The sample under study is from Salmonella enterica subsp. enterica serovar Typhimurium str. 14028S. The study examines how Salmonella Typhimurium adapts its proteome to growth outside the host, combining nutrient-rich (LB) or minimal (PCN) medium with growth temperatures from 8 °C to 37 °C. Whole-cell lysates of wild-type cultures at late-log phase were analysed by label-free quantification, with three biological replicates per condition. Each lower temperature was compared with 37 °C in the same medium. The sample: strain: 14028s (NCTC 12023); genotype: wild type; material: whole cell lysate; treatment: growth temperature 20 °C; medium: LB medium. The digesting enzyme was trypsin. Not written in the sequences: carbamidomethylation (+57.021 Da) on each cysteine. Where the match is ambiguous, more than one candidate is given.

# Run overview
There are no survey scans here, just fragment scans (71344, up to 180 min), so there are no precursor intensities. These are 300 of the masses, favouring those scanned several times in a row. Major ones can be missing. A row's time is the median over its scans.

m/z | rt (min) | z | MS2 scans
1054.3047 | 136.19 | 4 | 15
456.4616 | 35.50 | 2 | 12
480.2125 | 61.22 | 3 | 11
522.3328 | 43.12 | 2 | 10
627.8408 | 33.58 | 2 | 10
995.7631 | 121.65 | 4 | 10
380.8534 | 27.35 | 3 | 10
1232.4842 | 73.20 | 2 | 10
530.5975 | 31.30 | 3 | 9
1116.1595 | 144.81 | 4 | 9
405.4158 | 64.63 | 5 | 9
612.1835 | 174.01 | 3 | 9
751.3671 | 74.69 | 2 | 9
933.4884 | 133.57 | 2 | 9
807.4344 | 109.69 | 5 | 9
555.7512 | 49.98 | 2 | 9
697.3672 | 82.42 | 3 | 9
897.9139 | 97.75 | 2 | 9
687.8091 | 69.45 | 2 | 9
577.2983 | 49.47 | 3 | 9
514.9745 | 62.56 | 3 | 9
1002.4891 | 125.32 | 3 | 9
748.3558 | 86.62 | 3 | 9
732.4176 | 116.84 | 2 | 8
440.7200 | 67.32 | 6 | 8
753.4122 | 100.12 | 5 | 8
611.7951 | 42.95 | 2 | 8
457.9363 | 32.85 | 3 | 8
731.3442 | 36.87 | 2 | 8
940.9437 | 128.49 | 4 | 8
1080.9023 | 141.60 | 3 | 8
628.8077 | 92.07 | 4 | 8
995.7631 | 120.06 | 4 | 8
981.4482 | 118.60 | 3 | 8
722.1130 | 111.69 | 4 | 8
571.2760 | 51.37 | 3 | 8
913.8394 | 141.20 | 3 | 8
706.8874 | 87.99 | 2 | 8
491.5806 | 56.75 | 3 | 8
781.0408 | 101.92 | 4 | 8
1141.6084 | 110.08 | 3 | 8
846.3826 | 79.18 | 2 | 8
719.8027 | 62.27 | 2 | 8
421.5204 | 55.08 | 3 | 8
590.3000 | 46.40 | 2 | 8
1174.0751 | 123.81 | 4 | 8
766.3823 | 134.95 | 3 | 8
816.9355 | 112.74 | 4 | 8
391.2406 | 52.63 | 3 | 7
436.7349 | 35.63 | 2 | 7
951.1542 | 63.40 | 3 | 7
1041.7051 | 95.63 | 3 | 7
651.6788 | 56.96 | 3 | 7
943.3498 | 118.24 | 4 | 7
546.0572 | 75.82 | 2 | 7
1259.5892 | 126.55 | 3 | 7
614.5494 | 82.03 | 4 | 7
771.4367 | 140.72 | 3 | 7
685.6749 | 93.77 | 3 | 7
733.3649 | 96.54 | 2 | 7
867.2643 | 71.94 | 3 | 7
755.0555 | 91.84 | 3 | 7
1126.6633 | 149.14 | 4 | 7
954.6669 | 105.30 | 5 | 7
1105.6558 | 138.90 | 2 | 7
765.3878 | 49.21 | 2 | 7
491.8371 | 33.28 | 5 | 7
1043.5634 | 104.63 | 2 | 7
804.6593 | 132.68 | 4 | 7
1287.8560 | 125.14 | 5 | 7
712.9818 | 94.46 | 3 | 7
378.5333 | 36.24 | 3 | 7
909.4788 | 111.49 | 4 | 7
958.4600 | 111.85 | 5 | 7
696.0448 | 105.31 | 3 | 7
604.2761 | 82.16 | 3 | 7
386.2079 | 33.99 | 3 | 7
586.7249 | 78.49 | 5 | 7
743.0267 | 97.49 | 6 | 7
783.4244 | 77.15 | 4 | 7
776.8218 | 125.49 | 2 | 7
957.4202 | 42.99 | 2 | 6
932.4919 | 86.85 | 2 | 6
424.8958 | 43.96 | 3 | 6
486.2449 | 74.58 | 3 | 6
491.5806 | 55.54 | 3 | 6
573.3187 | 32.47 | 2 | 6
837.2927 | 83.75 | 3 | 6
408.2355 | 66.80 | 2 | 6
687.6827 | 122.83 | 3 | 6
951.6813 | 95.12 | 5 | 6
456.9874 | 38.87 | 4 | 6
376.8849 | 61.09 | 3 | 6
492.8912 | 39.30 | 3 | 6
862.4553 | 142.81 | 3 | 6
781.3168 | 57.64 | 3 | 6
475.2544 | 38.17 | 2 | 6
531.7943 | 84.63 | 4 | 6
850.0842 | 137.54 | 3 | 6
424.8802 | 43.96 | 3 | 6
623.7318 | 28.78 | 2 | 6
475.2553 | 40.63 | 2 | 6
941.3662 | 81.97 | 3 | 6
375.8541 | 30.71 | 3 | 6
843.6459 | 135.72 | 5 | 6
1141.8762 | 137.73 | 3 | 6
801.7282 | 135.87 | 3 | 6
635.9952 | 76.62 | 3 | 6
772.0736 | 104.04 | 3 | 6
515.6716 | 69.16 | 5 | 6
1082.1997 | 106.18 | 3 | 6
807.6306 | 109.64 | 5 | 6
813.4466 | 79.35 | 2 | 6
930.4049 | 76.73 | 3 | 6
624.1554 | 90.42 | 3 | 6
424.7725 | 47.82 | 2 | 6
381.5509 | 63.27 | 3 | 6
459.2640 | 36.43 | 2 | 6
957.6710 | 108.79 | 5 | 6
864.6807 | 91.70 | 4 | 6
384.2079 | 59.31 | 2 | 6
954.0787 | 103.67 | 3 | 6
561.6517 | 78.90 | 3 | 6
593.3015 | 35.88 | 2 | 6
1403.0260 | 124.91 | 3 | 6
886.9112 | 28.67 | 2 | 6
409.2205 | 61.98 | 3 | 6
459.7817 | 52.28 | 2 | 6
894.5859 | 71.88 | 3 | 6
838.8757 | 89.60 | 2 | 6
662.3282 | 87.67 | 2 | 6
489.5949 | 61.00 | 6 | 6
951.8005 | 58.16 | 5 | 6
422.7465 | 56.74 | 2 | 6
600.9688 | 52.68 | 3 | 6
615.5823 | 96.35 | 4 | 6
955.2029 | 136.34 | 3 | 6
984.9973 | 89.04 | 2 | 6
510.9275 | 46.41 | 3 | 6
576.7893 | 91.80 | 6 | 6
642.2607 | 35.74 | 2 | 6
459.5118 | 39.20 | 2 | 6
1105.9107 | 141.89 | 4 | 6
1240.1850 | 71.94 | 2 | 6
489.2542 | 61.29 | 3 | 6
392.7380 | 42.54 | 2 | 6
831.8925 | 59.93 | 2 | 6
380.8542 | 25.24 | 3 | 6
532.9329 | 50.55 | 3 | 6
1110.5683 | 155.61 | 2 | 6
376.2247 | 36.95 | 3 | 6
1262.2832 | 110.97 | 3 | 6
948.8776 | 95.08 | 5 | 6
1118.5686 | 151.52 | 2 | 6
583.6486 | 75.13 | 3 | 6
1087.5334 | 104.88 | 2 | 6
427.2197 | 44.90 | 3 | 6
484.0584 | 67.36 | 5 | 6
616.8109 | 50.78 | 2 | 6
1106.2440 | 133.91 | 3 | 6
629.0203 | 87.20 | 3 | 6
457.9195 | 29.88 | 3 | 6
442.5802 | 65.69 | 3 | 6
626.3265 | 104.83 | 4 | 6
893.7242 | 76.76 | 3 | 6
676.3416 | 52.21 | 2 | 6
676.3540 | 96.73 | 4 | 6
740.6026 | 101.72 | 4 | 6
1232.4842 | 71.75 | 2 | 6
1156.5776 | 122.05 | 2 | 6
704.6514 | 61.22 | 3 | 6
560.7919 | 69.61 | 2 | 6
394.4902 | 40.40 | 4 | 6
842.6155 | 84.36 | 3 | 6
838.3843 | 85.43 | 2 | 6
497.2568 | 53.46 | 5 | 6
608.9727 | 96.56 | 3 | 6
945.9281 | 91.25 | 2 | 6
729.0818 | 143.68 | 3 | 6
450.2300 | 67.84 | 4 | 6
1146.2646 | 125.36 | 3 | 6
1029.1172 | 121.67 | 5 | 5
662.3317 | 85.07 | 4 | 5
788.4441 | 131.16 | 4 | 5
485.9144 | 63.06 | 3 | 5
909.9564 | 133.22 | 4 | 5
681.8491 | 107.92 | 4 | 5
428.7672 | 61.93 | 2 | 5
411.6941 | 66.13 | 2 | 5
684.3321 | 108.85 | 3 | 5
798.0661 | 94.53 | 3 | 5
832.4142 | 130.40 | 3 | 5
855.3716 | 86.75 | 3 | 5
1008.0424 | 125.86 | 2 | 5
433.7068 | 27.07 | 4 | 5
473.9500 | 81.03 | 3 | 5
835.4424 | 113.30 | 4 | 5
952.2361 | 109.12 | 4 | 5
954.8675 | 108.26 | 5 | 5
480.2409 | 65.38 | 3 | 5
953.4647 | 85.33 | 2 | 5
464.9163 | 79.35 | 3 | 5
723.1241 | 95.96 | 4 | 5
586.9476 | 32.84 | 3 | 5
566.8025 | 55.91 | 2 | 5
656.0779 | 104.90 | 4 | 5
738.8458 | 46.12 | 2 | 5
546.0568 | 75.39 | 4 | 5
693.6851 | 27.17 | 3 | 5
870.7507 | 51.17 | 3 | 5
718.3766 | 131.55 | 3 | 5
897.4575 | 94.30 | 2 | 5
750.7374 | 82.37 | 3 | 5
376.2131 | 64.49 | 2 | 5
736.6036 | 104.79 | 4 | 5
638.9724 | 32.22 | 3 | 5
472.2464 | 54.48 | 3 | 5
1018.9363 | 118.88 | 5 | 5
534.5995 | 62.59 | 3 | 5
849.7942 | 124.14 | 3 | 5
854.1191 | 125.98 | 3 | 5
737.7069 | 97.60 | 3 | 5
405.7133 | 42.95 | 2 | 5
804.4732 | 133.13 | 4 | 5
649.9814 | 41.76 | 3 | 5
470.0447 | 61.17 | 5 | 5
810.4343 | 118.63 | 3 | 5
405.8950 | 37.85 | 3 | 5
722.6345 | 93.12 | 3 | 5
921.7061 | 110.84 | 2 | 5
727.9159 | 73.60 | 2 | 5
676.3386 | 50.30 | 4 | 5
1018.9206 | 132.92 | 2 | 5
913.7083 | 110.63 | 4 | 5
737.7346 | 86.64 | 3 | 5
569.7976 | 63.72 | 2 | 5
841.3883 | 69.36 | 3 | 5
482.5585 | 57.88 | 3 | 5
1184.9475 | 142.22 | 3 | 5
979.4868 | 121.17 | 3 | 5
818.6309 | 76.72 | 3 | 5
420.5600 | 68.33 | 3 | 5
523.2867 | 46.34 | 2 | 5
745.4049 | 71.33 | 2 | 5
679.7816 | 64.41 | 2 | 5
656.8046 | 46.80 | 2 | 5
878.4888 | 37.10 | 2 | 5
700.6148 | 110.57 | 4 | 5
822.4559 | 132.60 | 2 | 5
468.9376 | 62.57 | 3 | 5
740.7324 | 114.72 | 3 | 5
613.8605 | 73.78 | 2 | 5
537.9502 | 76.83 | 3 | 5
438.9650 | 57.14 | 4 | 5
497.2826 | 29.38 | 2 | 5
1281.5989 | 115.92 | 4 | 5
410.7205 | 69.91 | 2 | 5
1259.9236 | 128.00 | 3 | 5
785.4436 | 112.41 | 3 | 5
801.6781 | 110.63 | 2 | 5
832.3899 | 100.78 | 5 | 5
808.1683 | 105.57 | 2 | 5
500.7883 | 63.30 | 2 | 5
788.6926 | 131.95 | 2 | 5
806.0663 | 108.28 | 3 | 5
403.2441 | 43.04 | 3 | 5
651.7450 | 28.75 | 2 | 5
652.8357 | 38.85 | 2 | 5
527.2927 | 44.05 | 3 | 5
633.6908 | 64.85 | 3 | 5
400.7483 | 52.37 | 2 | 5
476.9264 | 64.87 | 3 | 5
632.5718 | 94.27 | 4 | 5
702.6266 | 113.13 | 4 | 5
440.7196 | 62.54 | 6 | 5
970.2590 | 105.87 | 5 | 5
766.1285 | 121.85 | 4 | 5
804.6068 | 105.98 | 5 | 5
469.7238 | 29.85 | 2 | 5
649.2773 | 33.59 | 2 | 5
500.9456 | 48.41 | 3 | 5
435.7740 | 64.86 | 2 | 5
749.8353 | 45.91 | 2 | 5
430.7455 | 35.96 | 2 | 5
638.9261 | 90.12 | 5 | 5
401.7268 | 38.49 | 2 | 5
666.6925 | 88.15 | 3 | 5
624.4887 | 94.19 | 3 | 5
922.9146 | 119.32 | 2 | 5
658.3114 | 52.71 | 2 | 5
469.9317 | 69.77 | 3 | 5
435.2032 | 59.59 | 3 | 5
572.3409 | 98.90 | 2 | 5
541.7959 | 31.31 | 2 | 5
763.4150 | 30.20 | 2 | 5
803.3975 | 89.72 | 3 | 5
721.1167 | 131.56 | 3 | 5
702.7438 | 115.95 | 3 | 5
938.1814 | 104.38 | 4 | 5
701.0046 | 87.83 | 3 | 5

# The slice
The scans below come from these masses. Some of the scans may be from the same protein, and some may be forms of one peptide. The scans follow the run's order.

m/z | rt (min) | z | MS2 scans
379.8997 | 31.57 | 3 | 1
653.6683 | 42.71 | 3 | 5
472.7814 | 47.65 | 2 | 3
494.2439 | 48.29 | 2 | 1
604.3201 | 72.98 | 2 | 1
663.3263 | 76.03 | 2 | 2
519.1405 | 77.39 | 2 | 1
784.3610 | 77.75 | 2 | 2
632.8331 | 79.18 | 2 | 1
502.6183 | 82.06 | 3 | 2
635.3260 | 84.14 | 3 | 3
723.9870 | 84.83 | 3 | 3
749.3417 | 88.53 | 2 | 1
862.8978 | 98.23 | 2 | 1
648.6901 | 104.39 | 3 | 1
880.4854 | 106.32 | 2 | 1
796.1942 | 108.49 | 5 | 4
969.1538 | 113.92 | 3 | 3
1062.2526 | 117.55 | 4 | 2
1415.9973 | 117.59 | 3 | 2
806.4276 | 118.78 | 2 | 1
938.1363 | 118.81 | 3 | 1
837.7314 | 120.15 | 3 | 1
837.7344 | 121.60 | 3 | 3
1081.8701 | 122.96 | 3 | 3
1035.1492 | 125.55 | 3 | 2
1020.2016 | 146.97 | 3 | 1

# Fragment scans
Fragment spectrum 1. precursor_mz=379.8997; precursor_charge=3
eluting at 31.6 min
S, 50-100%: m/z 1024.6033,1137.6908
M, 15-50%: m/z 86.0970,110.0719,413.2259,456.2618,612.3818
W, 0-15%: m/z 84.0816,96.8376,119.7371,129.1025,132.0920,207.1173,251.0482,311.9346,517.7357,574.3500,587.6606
First choice: ILRQTLHTR
Confidence: 98%
Close rivals: n/a
Ion assignments: 86.0970 = immonium L/I; 110.0719 = immonium H; 207.1173 = y3^2; 413.2259 = y3; 456.2618 = y7^2; 612.3818 = b5; 1024.6033 = y8; 1137.6908 = p

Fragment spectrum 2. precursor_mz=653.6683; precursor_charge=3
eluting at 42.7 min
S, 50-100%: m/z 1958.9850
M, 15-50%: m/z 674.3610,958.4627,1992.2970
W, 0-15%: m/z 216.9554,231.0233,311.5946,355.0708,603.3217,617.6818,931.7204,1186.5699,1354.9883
First choice: RQEVTTEGGLDVAGQRDK
Confidence: 60%
Close rivals: n/a
Ion assignments: 603.3217 = y5; 674.3610 = y6; 958.4627 = b9; 1186.5699 = b11; 1958.9850 = p

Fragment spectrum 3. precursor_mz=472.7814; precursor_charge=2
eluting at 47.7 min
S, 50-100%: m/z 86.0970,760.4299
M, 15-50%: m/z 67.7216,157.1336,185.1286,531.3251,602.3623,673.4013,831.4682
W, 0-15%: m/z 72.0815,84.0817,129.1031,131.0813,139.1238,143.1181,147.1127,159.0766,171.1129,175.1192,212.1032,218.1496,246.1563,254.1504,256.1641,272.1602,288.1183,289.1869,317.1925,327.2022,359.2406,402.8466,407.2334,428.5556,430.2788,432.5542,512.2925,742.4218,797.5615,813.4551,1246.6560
First choice: IASAATLAAR
Confidence: 99%
Close rivals: n/a
Ion assignments: 86.0970 = immonium L/I; 131.0813 = int. AS-28; 157.1336 = a2; 159.0766 = int. AS; 175.1192 = y1; 185.1286 = b2; 246.1563 = y2; 254.1504 = b3-18; 256.1641 = int. LAA; 272.1602 = b3; 317.1925 = y3; 407.2334 = y9-18^2; 430.2788 = y4; 531.3251 = y5; 602.3623 = y6; 673.4013 = y7; 742.4218 = y8-18; 760.4299 = y8; 813.4551 = y9-18; 831.4682 = y9

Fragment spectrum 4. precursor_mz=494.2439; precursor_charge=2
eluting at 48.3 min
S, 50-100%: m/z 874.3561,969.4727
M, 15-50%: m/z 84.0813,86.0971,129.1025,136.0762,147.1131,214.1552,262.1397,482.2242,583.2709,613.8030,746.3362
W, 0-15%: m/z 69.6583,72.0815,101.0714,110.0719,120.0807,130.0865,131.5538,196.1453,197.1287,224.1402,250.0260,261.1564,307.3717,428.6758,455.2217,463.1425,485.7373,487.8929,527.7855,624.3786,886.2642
First choice: QLYTGYDK
Confidence: 99%
Close rivals: n/a
Ion assignments: 84.0813 = immonium K-17; 86.0971 = immonium L/I; 101.0714 = a1; 129.1025 = y1-18; 130.0865 = y1-17; 136.0762 = immonium Y; 147.1131 = y1; 214.1552 = a2; 224.1402 = b2-18; 262.1397 = y2; 482.2242 = y4; 583.2709 = y5; 746.3362 = y6

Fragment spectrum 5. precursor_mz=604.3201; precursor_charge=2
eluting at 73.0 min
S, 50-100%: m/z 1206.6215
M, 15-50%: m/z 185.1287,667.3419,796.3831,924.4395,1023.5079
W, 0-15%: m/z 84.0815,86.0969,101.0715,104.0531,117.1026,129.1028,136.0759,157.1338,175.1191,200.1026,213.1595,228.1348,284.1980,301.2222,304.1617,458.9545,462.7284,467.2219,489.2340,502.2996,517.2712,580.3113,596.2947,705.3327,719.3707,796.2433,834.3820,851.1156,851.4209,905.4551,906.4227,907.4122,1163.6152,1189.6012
First choice: ALVQESIYER
Confidence: 99%
Close rivals: n/a
Ion assignments: 86.0969 = immonium L/I; 101.0715 = immonium Q; 136.0759 = immonium Y; 157.1338 = a2; 175.1191 = y1; 185.1287 = b2; 213.1595 = int. LV; 228.1348 = int. VQ; 284.1980 = b3; 304.1617 = y2; 462.7284 = y7^2; 467.2219 = y3; 580.3113 = y4; 667.3419 = y5; 796.3831 = y6; 906.4227 = y7-18; 907.4122 = y7-17; 924.4395 = y7; 1023.5079 = y8

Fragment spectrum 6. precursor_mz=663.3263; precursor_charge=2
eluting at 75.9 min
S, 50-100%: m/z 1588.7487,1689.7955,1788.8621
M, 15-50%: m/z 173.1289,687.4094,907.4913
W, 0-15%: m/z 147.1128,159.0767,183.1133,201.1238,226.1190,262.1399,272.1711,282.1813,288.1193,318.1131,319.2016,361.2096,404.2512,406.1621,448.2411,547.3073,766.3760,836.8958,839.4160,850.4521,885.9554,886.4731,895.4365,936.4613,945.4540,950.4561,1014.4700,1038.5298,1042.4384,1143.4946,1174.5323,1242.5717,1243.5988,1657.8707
First choice: TGEMGYPSALTAK
Confidence: 99%
Close rivals: n/a
Ion assignments: 147.1128 = y1; 159.0767 = b2; 201.1238 = y2-17; 288.1193 = b3; 318.1131 = int. GEM; 319.2016 = y3; 687.4094 = y7; 907.4913 = y9; 1038.5298 = y10

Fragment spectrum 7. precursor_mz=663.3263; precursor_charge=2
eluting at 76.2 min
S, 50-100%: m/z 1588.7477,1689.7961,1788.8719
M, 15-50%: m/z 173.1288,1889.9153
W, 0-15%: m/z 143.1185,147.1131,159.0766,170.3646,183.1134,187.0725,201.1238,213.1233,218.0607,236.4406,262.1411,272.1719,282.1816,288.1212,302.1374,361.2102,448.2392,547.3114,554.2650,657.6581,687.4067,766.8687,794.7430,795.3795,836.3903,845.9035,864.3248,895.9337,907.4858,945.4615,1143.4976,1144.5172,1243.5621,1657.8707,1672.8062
Same precursor as scan 6 and at about the same time. Recurring here: scan 6's b2, b3, y1, y7 and y9.
First choice: TGEMGYPSALTAK
Confidence: 90%
Close rivals: n/a
Ion assignments: 147.1131 = y1; 159.0766 = b2; 201.1238 = y2-17; 288.1212 = b3; 687.4067 = y7; 907.4858 = y9

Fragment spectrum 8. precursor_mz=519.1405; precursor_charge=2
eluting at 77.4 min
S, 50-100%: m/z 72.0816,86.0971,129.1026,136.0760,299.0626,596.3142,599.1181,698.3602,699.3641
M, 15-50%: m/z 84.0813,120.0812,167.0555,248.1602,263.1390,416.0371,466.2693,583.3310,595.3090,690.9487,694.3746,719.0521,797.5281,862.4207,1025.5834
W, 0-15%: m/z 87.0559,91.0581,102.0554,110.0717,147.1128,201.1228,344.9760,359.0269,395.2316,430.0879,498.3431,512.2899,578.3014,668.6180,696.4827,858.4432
First choice: unknown
Part of the spectrum fits: AARVNADYVEAFTK (3+, m/z 518.94): 147.1128 = y1; 248.1602 = y2; 395.2316 = y3; 466.2693 = y4; 512.2899 = b5; 583.3310 = b6; 595.3090 = y5; 694.3746 = y6; 698.3602 = b7

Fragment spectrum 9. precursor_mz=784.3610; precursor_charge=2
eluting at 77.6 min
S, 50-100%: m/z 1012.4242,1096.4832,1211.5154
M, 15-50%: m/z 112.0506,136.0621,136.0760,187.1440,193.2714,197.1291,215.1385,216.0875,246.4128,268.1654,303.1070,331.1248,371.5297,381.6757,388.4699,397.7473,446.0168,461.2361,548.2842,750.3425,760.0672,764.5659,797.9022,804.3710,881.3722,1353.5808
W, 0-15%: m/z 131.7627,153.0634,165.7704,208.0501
First choice: LTAADYEDEVAQDK
Confidence: 90%
Close rivals: n/a
Ion assignments: 136.0760 = immonium Y; 187.1440 = a2; 197.1291 = b2-18; 215.1385 = b2; 268.1654 = b3-18; 461.2361 = y4; 804.3710 = y7; 1096.4832 = y9; 1211.5154 = y10; 1353.5808 = y12

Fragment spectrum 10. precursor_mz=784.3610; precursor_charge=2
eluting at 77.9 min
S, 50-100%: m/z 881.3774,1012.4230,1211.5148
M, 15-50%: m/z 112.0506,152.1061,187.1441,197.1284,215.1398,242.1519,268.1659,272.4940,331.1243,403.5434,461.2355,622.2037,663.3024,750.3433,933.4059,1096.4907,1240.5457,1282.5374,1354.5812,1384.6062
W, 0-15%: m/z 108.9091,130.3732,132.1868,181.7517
The same precursor as scan 9 and at about the same time. The peaks in common include that scan's b2, y4, y9 and y10.
First choice: LTAADYEDEVAQDK
Confidence: 90%
Close rivals: n/a
Ion assignments: 187.1441 = a2; 197.1284 = b2-18; 215.1398 = b2; 268.1659 = b3-18; 461.2355 = y4; 933.4059 = y8; 1096.4907 = y9; 1211.5148 = y10; 1282.5374 = y11

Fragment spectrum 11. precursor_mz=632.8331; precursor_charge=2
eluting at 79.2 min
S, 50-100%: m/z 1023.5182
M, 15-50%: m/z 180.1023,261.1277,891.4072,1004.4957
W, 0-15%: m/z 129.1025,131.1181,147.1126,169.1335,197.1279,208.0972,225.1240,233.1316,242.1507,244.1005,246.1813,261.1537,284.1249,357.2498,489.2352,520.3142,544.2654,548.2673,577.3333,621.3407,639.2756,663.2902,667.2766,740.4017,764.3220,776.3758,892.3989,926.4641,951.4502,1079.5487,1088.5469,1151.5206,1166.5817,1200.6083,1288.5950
First choice: IQPGEYGYPLK
Confidence: 99%
Close rivals: n/a
Ion assignments: 129.1025 = y1-18; 147.1126 = y1; 225.1240 = b2-17; 242.1507 = b2; 284.1249 = int. PGE; 357.2498 = y3; 520.3142 = y4; 577.3333 = y5; 667.2766 = int. PGEYGY; 740.4017 = y6; 926.4641 = y8; 1023.5182 = y9
Likely co-fragmented peptide: IM(ox)IDLDGTENK (2+, m/z 632.81): 261.1277 = b2; 489.2352 = b4; 548.2673 = y5; 776.3758 = y7; 891.4072 = y8; 1004.4957 = y9; 1151.5206 = y10

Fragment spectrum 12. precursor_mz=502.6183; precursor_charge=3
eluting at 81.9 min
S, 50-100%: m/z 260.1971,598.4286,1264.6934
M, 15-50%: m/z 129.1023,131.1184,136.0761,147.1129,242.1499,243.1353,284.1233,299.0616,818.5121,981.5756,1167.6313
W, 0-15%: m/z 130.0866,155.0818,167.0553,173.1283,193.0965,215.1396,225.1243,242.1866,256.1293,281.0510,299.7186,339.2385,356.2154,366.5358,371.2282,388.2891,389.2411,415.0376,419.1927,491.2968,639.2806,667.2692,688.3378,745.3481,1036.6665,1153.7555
Compared with scan 11, this peptide measures about 241.18 Da heavier. Shared peaks include scan 11's b2 and y1. Moved by the same mass: that scan's y3 to 598.4286 (y5 here), y5 to 818.5121 (y7 here), y6 to 981.5756 (y8 here), y8 to 1167.6313 (y10 here), y9 to 1264.6934 (y11 here).
First choice: IQPGEYGYPLKLK
Confidence: 99%
Close rivals: n/a
Ion assignments: 129.1023 = y1-18; 130.0866 = y1-17; 136.0761 = immonium Y; 147.1129 = y1; 155.0818 = int. PG; 225.1243 = b2-17; 242.1499 = b2; 242.1866 = y2-18; 260.1971 = y2; 284.1233 = int. PGE; 299.7186 = y5^2; 339.2385 = int. PLK; 388.2891 = y3; 491.2968 = y8^2; 598.4286 = y5; 667.2692 = int. PGEYGY; 745.3481 = b7; 818.5121 = y7; 981.5756 = y8; 1167.6313 = y10; 1264.6934 = y11

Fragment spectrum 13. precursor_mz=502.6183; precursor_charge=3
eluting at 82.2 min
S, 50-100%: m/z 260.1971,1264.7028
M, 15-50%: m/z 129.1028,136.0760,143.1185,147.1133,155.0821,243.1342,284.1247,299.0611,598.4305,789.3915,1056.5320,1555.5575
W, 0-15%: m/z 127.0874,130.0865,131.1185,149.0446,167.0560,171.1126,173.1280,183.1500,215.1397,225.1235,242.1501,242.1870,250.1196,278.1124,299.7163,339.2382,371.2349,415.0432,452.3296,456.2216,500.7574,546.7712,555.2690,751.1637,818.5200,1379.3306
The same precursor as scan 12 and at about the same time. Recurring here: scan 12's b2, y1, y2, y5, y5^2, y7 and y11.
First choice: IQPGEYGYPLKLK
Confidence: 90%
Close rivals: n/a
Ion assignments: 129.1028 = y1-18; 130.0865 = y1-17; 136.0760 = immonium Y; 147.1133 = y1; 225.1235 = b2-17; 242.1501 = b2; 242.1870 = y2-18; 260.1971 = y2; 284.1247 = int. PGE; 299.7163 = y5^2; 339.2382 = int. PLK; 598.4305 = y5; 818.5200 = y7; 1264.7028 = y11

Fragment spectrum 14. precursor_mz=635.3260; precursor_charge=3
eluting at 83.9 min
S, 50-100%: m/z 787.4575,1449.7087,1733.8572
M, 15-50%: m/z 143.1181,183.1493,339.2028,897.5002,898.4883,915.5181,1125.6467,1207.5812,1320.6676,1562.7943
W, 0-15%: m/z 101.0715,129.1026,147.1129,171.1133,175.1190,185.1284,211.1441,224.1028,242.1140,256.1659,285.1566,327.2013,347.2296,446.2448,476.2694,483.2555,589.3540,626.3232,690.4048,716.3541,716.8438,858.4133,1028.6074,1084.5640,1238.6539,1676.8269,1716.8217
First choice: AVGNLELSNDEVRFNAR
Confidence: 99%
Close rivals: n/a
Ion assignments: 143.1181 = a2; 171.1133 = b2; 175.1190 = y1; 285.1566 = int. GNL; 446.2448 = y7^2; 716.3541 = y12-18^2; 716.8438 = y12-17^2; 1207.5812 = y10; 1320.6676 = y11; 1449.7087 = y12; 1562.7943 = y13; 1676.8269 = y14; 1716.8217 = y15-17; 1733.8572 = y15
Likely co-fragmented peptide: GSPIQPTLESLK (2+, m/z 635.36): 147.1129 = y1; 242.1140 = b3; 347.2296 = y3; 476.2694 = y4; 483.2555 = b5; 589.3540 = y5; 690.4048 = y6; 787.4575 = y7; 915.5181 = y8; 1125.6467 = y10

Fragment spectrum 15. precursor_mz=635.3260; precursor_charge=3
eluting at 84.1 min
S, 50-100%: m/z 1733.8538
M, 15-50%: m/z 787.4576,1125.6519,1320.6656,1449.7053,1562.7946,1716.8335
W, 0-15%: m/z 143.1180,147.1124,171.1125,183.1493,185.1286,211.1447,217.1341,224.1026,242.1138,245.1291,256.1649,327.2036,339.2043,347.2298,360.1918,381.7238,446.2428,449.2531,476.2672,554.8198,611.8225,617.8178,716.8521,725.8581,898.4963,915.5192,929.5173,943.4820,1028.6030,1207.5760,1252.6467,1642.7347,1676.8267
The same precursor as scan 14 and at about the same time. Shared peaks include scan 14's b2, y7^2, y10, y11, y12, y13, y14 and y15.
First choice: AVGNLELSNDEVRFNAR
Confidence: 99%
Close rivals: n/a
Ion assignments: 143.1180 = a2; 171.1125 = b2; 381.7238 = y6^2; 446.2428 = y7^2; 716.8521 = y12-17^2; 1207.5760 = y10; 1320.6656 = y11; 1449.7053 = y12; 1562.7946 = y13; 1676.8267 = y14; 1716.8335 = y15-17; 1733.8538 = y15
Likely co-fragmented peptide: GSPIQPTLESLK (2+, m/z 635.36): 147.1124 = y1; 242.1138 = b3; 347.2298 = y3; 476.2672 = y4; 787.4576 = y7; 915.5192 = y8; 1028.6030 = y9; 1125.6519 = y10

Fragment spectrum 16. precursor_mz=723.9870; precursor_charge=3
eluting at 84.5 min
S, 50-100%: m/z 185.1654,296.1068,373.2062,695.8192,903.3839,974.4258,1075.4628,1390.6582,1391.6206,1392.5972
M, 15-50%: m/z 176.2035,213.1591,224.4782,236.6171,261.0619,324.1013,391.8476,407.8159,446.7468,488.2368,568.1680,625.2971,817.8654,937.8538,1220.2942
First choice: IVCYEDPAFTADYHDPEK
Confidence: 99%
Close rivals: n/a
Ion assignments: 185.1654 = a2; 213.1591 = b2; 296.1068 = int. CY-28; 324.1013 = int. CY; 373.2062 = y3; 488.2368 = y4; 568.1680 = int. CYED; 625.2971 = y5; 695.8192 = y12^2; 817.8654 = y14^2; 903.3839 = y7; 974.4258 = y8; 1075.4628 = y9

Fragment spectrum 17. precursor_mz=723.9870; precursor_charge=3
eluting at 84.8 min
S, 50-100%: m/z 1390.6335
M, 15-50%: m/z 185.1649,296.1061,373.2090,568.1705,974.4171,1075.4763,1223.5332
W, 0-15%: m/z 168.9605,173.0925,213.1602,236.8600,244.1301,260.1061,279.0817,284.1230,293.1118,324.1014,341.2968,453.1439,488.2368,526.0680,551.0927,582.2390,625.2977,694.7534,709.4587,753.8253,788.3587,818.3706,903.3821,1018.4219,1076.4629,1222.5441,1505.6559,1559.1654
Same precursor as scan 16 and at about the same time. Recurring here: that scan's b2, y3, y4, y5, y7, y8 and y9.
First choice: IVCYEDPAFTADYHDPEK
Confidence: 99%
Close rivals: n/a
Ion assignments: 173.0925 = int. TA; 185.1649 = a2; 213.1602 = b2; 260.1061 = int. VC; 284.1230 = int. DPA; 293.1118 = int. YE; 296.1061 = int. CY-28; 324.1014 = int. CY; 373.2090 = y3; 453.1439 = int. CYE; 488.2368 = y4; 568.1705 = int. CYED; 625.2977 = y5; 788.3587 = y6; 903.3821 = y7; 974.4171 = y8; 1075.4763 = y9; 1222.5441 = y10; 1390.6335 = y12; 1505.6559 = y13

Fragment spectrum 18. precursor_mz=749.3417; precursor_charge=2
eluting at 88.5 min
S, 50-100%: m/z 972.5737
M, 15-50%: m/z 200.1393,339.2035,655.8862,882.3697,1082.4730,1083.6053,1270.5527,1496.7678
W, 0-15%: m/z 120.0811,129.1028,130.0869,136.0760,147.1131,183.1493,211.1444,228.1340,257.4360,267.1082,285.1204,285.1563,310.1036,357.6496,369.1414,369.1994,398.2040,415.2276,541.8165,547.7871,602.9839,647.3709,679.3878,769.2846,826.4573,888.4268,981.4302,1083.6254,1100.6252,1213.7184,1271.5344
First choice: NLGMTVICDESMK
Confidence: 99%
Close rivals: n/a
Ion assignments: 129.1028 = y1-18; 130.0869 = y1-17; 147.1131 = y1; 200.1393 = a2; 228.1340 = b2; 285.1563 = b3; 769.2846 = y6; 882.3697 = y7; 981.4302 = y8; 1082.4730 = y9; 1270.5527 = y11

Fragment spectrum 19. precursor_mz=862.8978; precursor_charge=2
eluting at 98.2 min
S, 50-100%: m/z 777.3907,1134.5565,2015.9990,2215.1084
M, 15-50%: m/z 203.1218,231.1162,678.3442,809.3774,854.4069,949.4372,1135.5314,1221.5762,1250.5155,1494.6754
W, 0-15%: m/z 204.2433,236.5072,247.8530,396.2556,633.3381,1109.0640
First choice: VMTGDSPLDMGPTEFK
Confidence: 90%
Close rivals: n/a
Ion assignments: 203.1218 = a2; 231.1162 = b2; 678.3442 = y6; 809.3774 = y7; 1134.5565 = y10; 1221.5762 = y11; 1494.6754 = y14

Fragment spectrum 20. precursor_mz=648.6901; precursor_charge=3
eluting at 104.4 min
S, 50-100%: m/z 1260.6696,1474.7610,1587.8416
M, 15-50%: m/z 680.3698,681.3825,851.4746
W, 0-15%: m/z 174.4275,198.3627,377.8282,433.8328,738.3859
First choice: AATLLDVCAVVPAAGFGRR
Confidence: 60%
Close rivals: n/a
Ion assignments: 680.3698 = y13^2; 1260.6696 = y12; 1474.7610 = y14; 1587.8416 = y15

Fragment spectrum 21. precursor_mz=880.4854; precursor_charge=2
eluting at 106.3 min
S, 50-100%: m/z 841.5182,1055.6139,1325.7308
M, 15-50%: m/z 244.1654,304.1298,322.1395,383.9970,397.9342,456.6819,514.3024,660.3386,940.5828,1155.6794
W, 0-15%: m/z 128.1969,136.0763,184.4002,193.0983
First choice: GYTLGNVDVTIIAQAPK
Confidence: 90%
Close rivals: n/a
Ion assignments: 136.0763 = immonium Y; 193.0983 = a2; 244.1654 = y2; 304.1298 = b3-18; 322.1395 = b3; 514.3024 = y5; 841.5182 = y8; 940.5828 = y9; 1055.6139 = y10; 1325.7308 = y13

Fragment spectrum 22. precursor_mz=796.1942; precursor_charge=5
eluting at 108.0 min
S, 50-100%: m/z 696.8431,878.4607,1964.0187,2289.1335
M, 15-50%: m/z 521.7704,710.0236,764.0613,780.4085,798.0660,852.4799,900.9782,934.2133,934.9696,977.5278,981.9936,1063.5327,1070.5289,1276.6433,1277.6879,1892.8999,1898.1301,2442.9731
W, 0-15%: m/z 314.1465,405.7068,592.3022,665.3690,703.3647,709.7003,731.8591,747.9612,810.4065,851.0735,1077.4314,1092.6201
First choice: unidentified

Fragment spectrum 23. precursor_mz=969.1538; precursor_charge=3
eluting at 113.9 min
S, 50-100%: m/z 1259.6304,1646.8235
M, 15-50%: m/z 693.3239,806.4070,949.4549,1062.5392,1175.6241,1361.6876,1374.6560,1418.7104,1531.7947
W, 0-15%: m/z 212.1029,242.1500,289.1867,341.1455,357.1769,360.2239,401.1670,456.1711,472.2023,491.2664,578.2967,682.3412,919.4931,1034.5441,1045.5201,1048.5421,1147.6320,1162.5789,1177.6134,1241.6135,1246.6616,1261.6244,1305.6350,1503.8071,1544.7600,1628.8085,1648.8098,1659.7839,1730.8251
First choice: no confident match

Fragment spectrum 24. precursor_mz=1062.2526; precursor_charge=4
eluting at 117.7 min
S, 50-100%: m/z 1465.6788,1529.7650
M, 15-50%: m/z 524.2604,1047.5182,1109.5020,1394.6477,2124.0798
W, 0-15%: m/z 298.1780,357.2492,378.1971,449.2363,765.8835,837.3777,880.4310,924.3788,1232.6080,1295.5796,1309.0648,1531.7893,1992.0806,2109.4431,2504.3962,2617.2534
First choice: ARYDNFIGGDWVAPADGEYYQNLTPVTGQPLCEVASSGK
Confidence: 90%
Close rivals: n/a
Ion assignments: 298.1780 = int. TPV; 378.1971 = y4; 449.2363 = y5; 524.2604 = y10^2; 837.3777 = y8; 880.4310 = b7; 1047.5182 = y10; 1109.5020 = b10; 1295.5796 = b11; 1394.6477 = b12; 1465.6788 = b13; 1529.7650 = y15

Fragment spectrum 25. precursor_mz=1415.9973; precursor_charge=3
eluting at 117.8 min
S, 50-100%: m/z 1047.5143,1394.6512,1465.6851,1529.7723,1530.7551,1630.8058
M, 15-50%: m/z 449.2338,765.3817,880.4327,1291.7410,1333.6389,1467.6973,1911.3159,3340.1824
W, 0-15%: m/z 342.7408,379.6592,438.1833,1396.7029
Same neutral mass as scan 24, in a different charge state and at about the same time. Shared peaks include scan 24's b7, b12, b13, y5, y10 and y15.
First choice: ARYDNFIGGDWVAPADGEYYQNLTPVTGQPLCEVASSGK
Confidence: 60%
Close rivals: n/a
Ion assignments: 449.2338 = y5; 765.3817 = y15^2; 880.4327 = b7; 1047.5143 = y10; 1333.6389 = y13; 1394.6512 = b12; 1465.6851 = b13; 1467.6973 = y28-17^2; 1529.7723 = y15; 1630.8058 = y16

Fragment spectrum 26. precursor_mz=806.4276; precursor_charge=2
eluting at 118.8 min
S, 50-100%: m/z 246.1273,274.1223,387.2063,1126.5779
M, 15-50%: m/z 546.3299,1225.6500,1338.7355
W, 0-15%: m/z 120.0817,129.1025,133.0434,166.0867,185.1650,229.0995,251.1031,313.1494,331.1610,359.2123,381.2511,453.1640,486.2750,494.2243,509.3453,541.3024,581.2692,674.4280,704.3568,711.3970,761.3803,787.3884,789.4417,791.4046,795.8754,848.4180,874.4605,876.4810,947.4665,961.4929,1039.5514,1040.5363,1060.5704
First choice: CLLVSYSDKPLGLF
Confidence: 99%
Close rivals: n/a
Ion assignments: 120.0817 = immonium F; 133.0434 = a1; 166.0867 = y1; 246.1273 = a2; 251.1031 = int. SY; 274.1223 = b2; 313.1494 = int. SDK-18; 331.1610 = int. SDK; 359.2123 = a3; 381.2511 = int. PLGL; 387.2063 = b3; 453.1640 = int. SYSD; 486.2750 = b4; 494.2243 = int. YSDK; 546.3299 = y5; 674.4280 = y6; 876.4810 = y8; 1039.5514 = y9; 1126.5779 = y10; 1225.6500 = y11; 1338.7355 = y12

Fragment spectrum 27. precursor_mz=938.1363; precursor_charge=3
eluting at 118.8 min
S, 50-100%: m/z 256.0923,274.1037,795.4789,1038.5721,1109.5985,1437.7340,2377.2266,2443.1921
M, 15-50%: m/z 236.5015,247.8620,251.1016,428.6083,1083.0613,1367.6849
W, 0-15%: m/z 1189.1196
First choice: GTDYPDPVQAAFIAEQAGADGITVHLR
Confidence: 60%
Close rivals: n/a
Ion assignments: 256.0923 = b3-18; 274.1037 = b3; 795.4789 = y7; 1038.5721 = y10; 1109.5985 = y11; 1437.7340 = y14

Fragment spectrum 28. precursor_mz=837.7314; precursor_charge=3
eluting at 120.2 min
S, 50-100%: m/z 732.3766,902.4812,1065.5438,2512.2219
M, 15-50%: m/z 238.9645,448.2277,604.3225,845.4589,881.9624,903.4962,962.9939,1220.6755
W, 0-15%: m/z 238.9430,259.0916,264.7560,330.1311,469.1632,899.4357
First choice: TMEEALEIANDTQYGLGAGVWSR
Confidence: 90%
Close rivals: n/a
Ion assignments: 259.0916 = int. EE; 330.1311 = int. EEA; 448.2277 = y3; 604.3225 = y5; 732.3766 = y7; 845.4589 = y8; 902.4812 = y9; 1065.5438 = y10

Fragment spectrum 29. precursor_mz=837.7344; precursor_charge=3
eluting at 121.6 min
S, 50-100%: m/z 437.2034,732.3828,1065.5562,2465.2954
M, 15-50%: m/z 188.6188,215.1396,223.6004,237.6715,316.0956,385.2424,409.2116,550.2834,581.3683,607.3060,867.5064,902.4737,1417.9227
Same precursor as scan 28. Shared peaks include that scan's y7, y9 and y10.
First choice: TMEEALEIANDTQYGLGAGVWSR
Confidence: 60%
Close rivals: n/a
Ion assignments: 732.3828 = y7; 902.4737 = y9; 1065.5562 = y10

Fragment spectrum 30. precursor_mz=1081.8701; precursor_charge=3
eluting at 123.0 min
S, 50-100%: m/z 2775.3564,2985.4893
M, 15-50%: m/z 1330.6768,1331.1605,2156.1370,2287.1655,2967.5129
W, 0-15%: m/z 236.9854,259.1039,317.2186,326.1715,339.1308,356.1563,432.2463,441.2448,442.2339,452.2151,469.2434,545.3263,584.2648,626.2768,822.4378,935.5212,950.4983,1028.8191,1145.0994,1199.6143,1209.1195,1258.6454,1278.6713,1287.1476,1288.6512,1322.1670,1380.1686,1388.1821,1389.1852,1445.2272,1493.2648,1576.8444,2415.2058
First choice: SGNPLDSGTQMGAQVSHGQLETILNYIDIGK
Confidence: 99%
Close rivals: n/a
Ion assignments: 259.1039 = b3; 317.2186 = y3; 326.1715 = int. PLD; 339.1308 = b4-17; 356.1563 = b4; 432.2463 = y4; 441.2448 = a5; 452.2151 = b5-17; 469.2434 = b5; 545.3263 = y5; 584.2648 = b6; 822.4378 = y7; 935.5212 = y8; 950.4983 = y17^2; 1199.6143 = y22-17^2; 1258.6454 = y23^2; 1278.6713 = y11; 1287.1476 = y24^2; 1322.1670 = y25-17^2; 1330.6768 = y25^2; 1388.1821 = y26^2; 1493.2648 = y28^2; 1576.8444 = y14; 2156.1370 = y20; 2287.1655 = y21; 2415.2058 = y22; 2775.3564 = y26; 2967.5129 = y28-18; 2985.4893 = y28

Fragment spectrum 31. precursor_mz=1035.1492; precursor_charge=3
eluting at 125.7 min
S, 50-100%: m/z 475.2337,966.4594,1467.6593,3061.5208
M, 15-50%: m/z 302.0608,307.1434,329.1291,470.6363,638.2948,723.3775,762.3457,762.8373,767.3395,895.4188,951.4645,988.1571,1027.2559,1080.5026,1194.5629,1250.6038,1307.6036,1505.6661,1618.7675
First choice: VAYDTAHYCLLDTLGCGLEALEYPACK
Confidence: 90%
Close rivals: n/a
Ion assignments: 307.1434 = y2; 329.1291 = int. PAC; 475.2337 = y4; 638.2948 = y5; 762.3457 = b13^2; 767.3395 = y6; 951.4645 = y8; 1080.5026 = y9; 1250.6038 = y11; 1307.6036 = b11; 1467.6593 = y13; 1505.6661 = b13-18; 1618.7675 = b14-18

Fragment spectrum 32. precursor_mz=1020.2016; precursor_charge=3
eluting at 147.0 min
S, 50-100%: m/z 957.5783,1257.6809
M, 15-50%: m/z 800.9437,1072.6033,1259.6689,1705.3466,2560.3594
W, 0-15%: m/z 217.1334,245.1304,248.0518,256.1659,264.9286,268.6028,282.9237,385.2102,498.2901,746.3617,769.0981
First choice: AIALEPDLIMFDEPFVGQDPITMGVLVK
Confidence: 60%
Close rivals: n/a
Ion assignments: 245.1304 = int. IM; 256.1659 = b3; 498.2901 = b5; 800.9437 = y15^2; 957.5783 = y9; 1072.6033 = y10; 1257.6809 = y12

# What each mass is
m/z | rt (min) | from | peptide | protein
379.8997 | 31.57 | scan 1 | ILRQTLHTR | pdxJ
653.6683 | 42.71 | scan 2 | RQEVTTEGGLDVAGQRDK (uncertain) | pdxJ, if the peptide is right
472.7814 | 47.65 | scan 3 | IASAATLAAR | pdxJ
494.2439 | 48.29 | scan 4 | QLYTGYDK | gltA
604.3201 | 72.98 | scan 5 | ALVQESIYER | aldB
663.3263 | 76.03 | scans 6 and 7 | TGEMGYPSALTAK | prpD
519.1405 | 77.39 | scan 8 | unlabelled | -
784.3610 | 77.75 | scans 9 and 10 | LTAADYEDEVAQDK | prpD
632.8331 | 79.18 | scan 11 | IQPGEYGYPLK | aldB
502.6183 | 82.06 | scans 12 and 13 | IQPGEYGYPLKLK | aldB
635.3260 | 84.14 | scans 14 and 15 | AVGNLELSNDEVRFNAR | sspB
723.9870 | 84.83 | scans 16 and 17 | IVCYEDPAFTADYHDPEK | prpD
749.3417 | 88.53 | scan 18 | NLGMTVICDESMK | kdsD
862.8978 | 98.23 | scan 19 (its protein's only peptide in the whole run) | VMTGDSPLDMGPTEFK | phoB (rests on one peptide)
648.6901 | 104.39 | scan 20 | AATLLDVCAVVPAAGFGRR (uncertain) | ygbP, if the peptide is right
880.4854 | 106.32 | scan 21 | GYTLGNVDVTIIAQAPK | ygbP
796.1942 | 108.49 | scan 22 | unlabelled | -
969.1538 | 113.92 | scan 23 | unlabelled | -
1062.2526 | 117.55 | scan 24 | ARYDNFIGGDWVAPADGEYYQNLTPVTGQPLCEVASSGK | aldB
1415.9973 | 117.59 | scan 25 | ARYDNFIGGDWVAPADGEYYQNLTPVTGQPLCEVASSGK (uncertain) | aldB, if the peptide is right
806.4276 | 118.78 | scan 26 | CLLVSYSDKPLGLF | aldB
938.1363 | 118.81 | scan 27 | GTDYPDPVQAAFIAEQAGADGITVHLR (uncertain) | pdxJ, if the peptide is right
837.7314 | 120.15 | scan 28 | TMEEALEIANDTQYGLGAGVWSR | aldB
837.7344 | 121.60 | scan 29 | TMEEALEIANDTQYGLGAGVWSR (uncertain) | aldB, if the peptide is right
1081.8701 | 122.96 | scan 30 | SGNPLDSGTQMGAQVSHGQLETILNYIDIGK | aldB
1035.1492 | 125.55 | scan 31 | VAYDTAHYCLLDTLGCGLEALEYPACK | prpD
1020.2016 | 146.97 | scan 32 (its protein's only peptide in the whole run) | AIALEPDLIMFDEPFVGQDPITMGVLVK (uncertain) | yrbF, if the peptide is right (rests on one peptide)

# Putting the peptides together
- Scans 1 and 3: 2 peptides of Pyridoxine 5'-phosphate synthase (pdxJ, Q8ZN19). These scans cover residues 60-68 and 175-184 of its 243 residues. Scans 2 and 27 may belong here too.
- Scans 5, 11, 12, 13, 24, 26, 28 and 30: 7 peptides of Aldehyde dehydrogenase B (aldB, A0A0F6B8H4). These scans cover residues 10-61, 313-322, 336-366, 421-443 and 499-512 of its 512 residues. Scans 25 and 29 may belong here too.
- Scans 6, 7, 9, 10, 16, 17 and 31: 4 peptides of 2-methylcitrate dehydratase (prpD, P74840). These scans cover residues 32-58, 241-253, 361-374 and 383-400 of its 483 residues.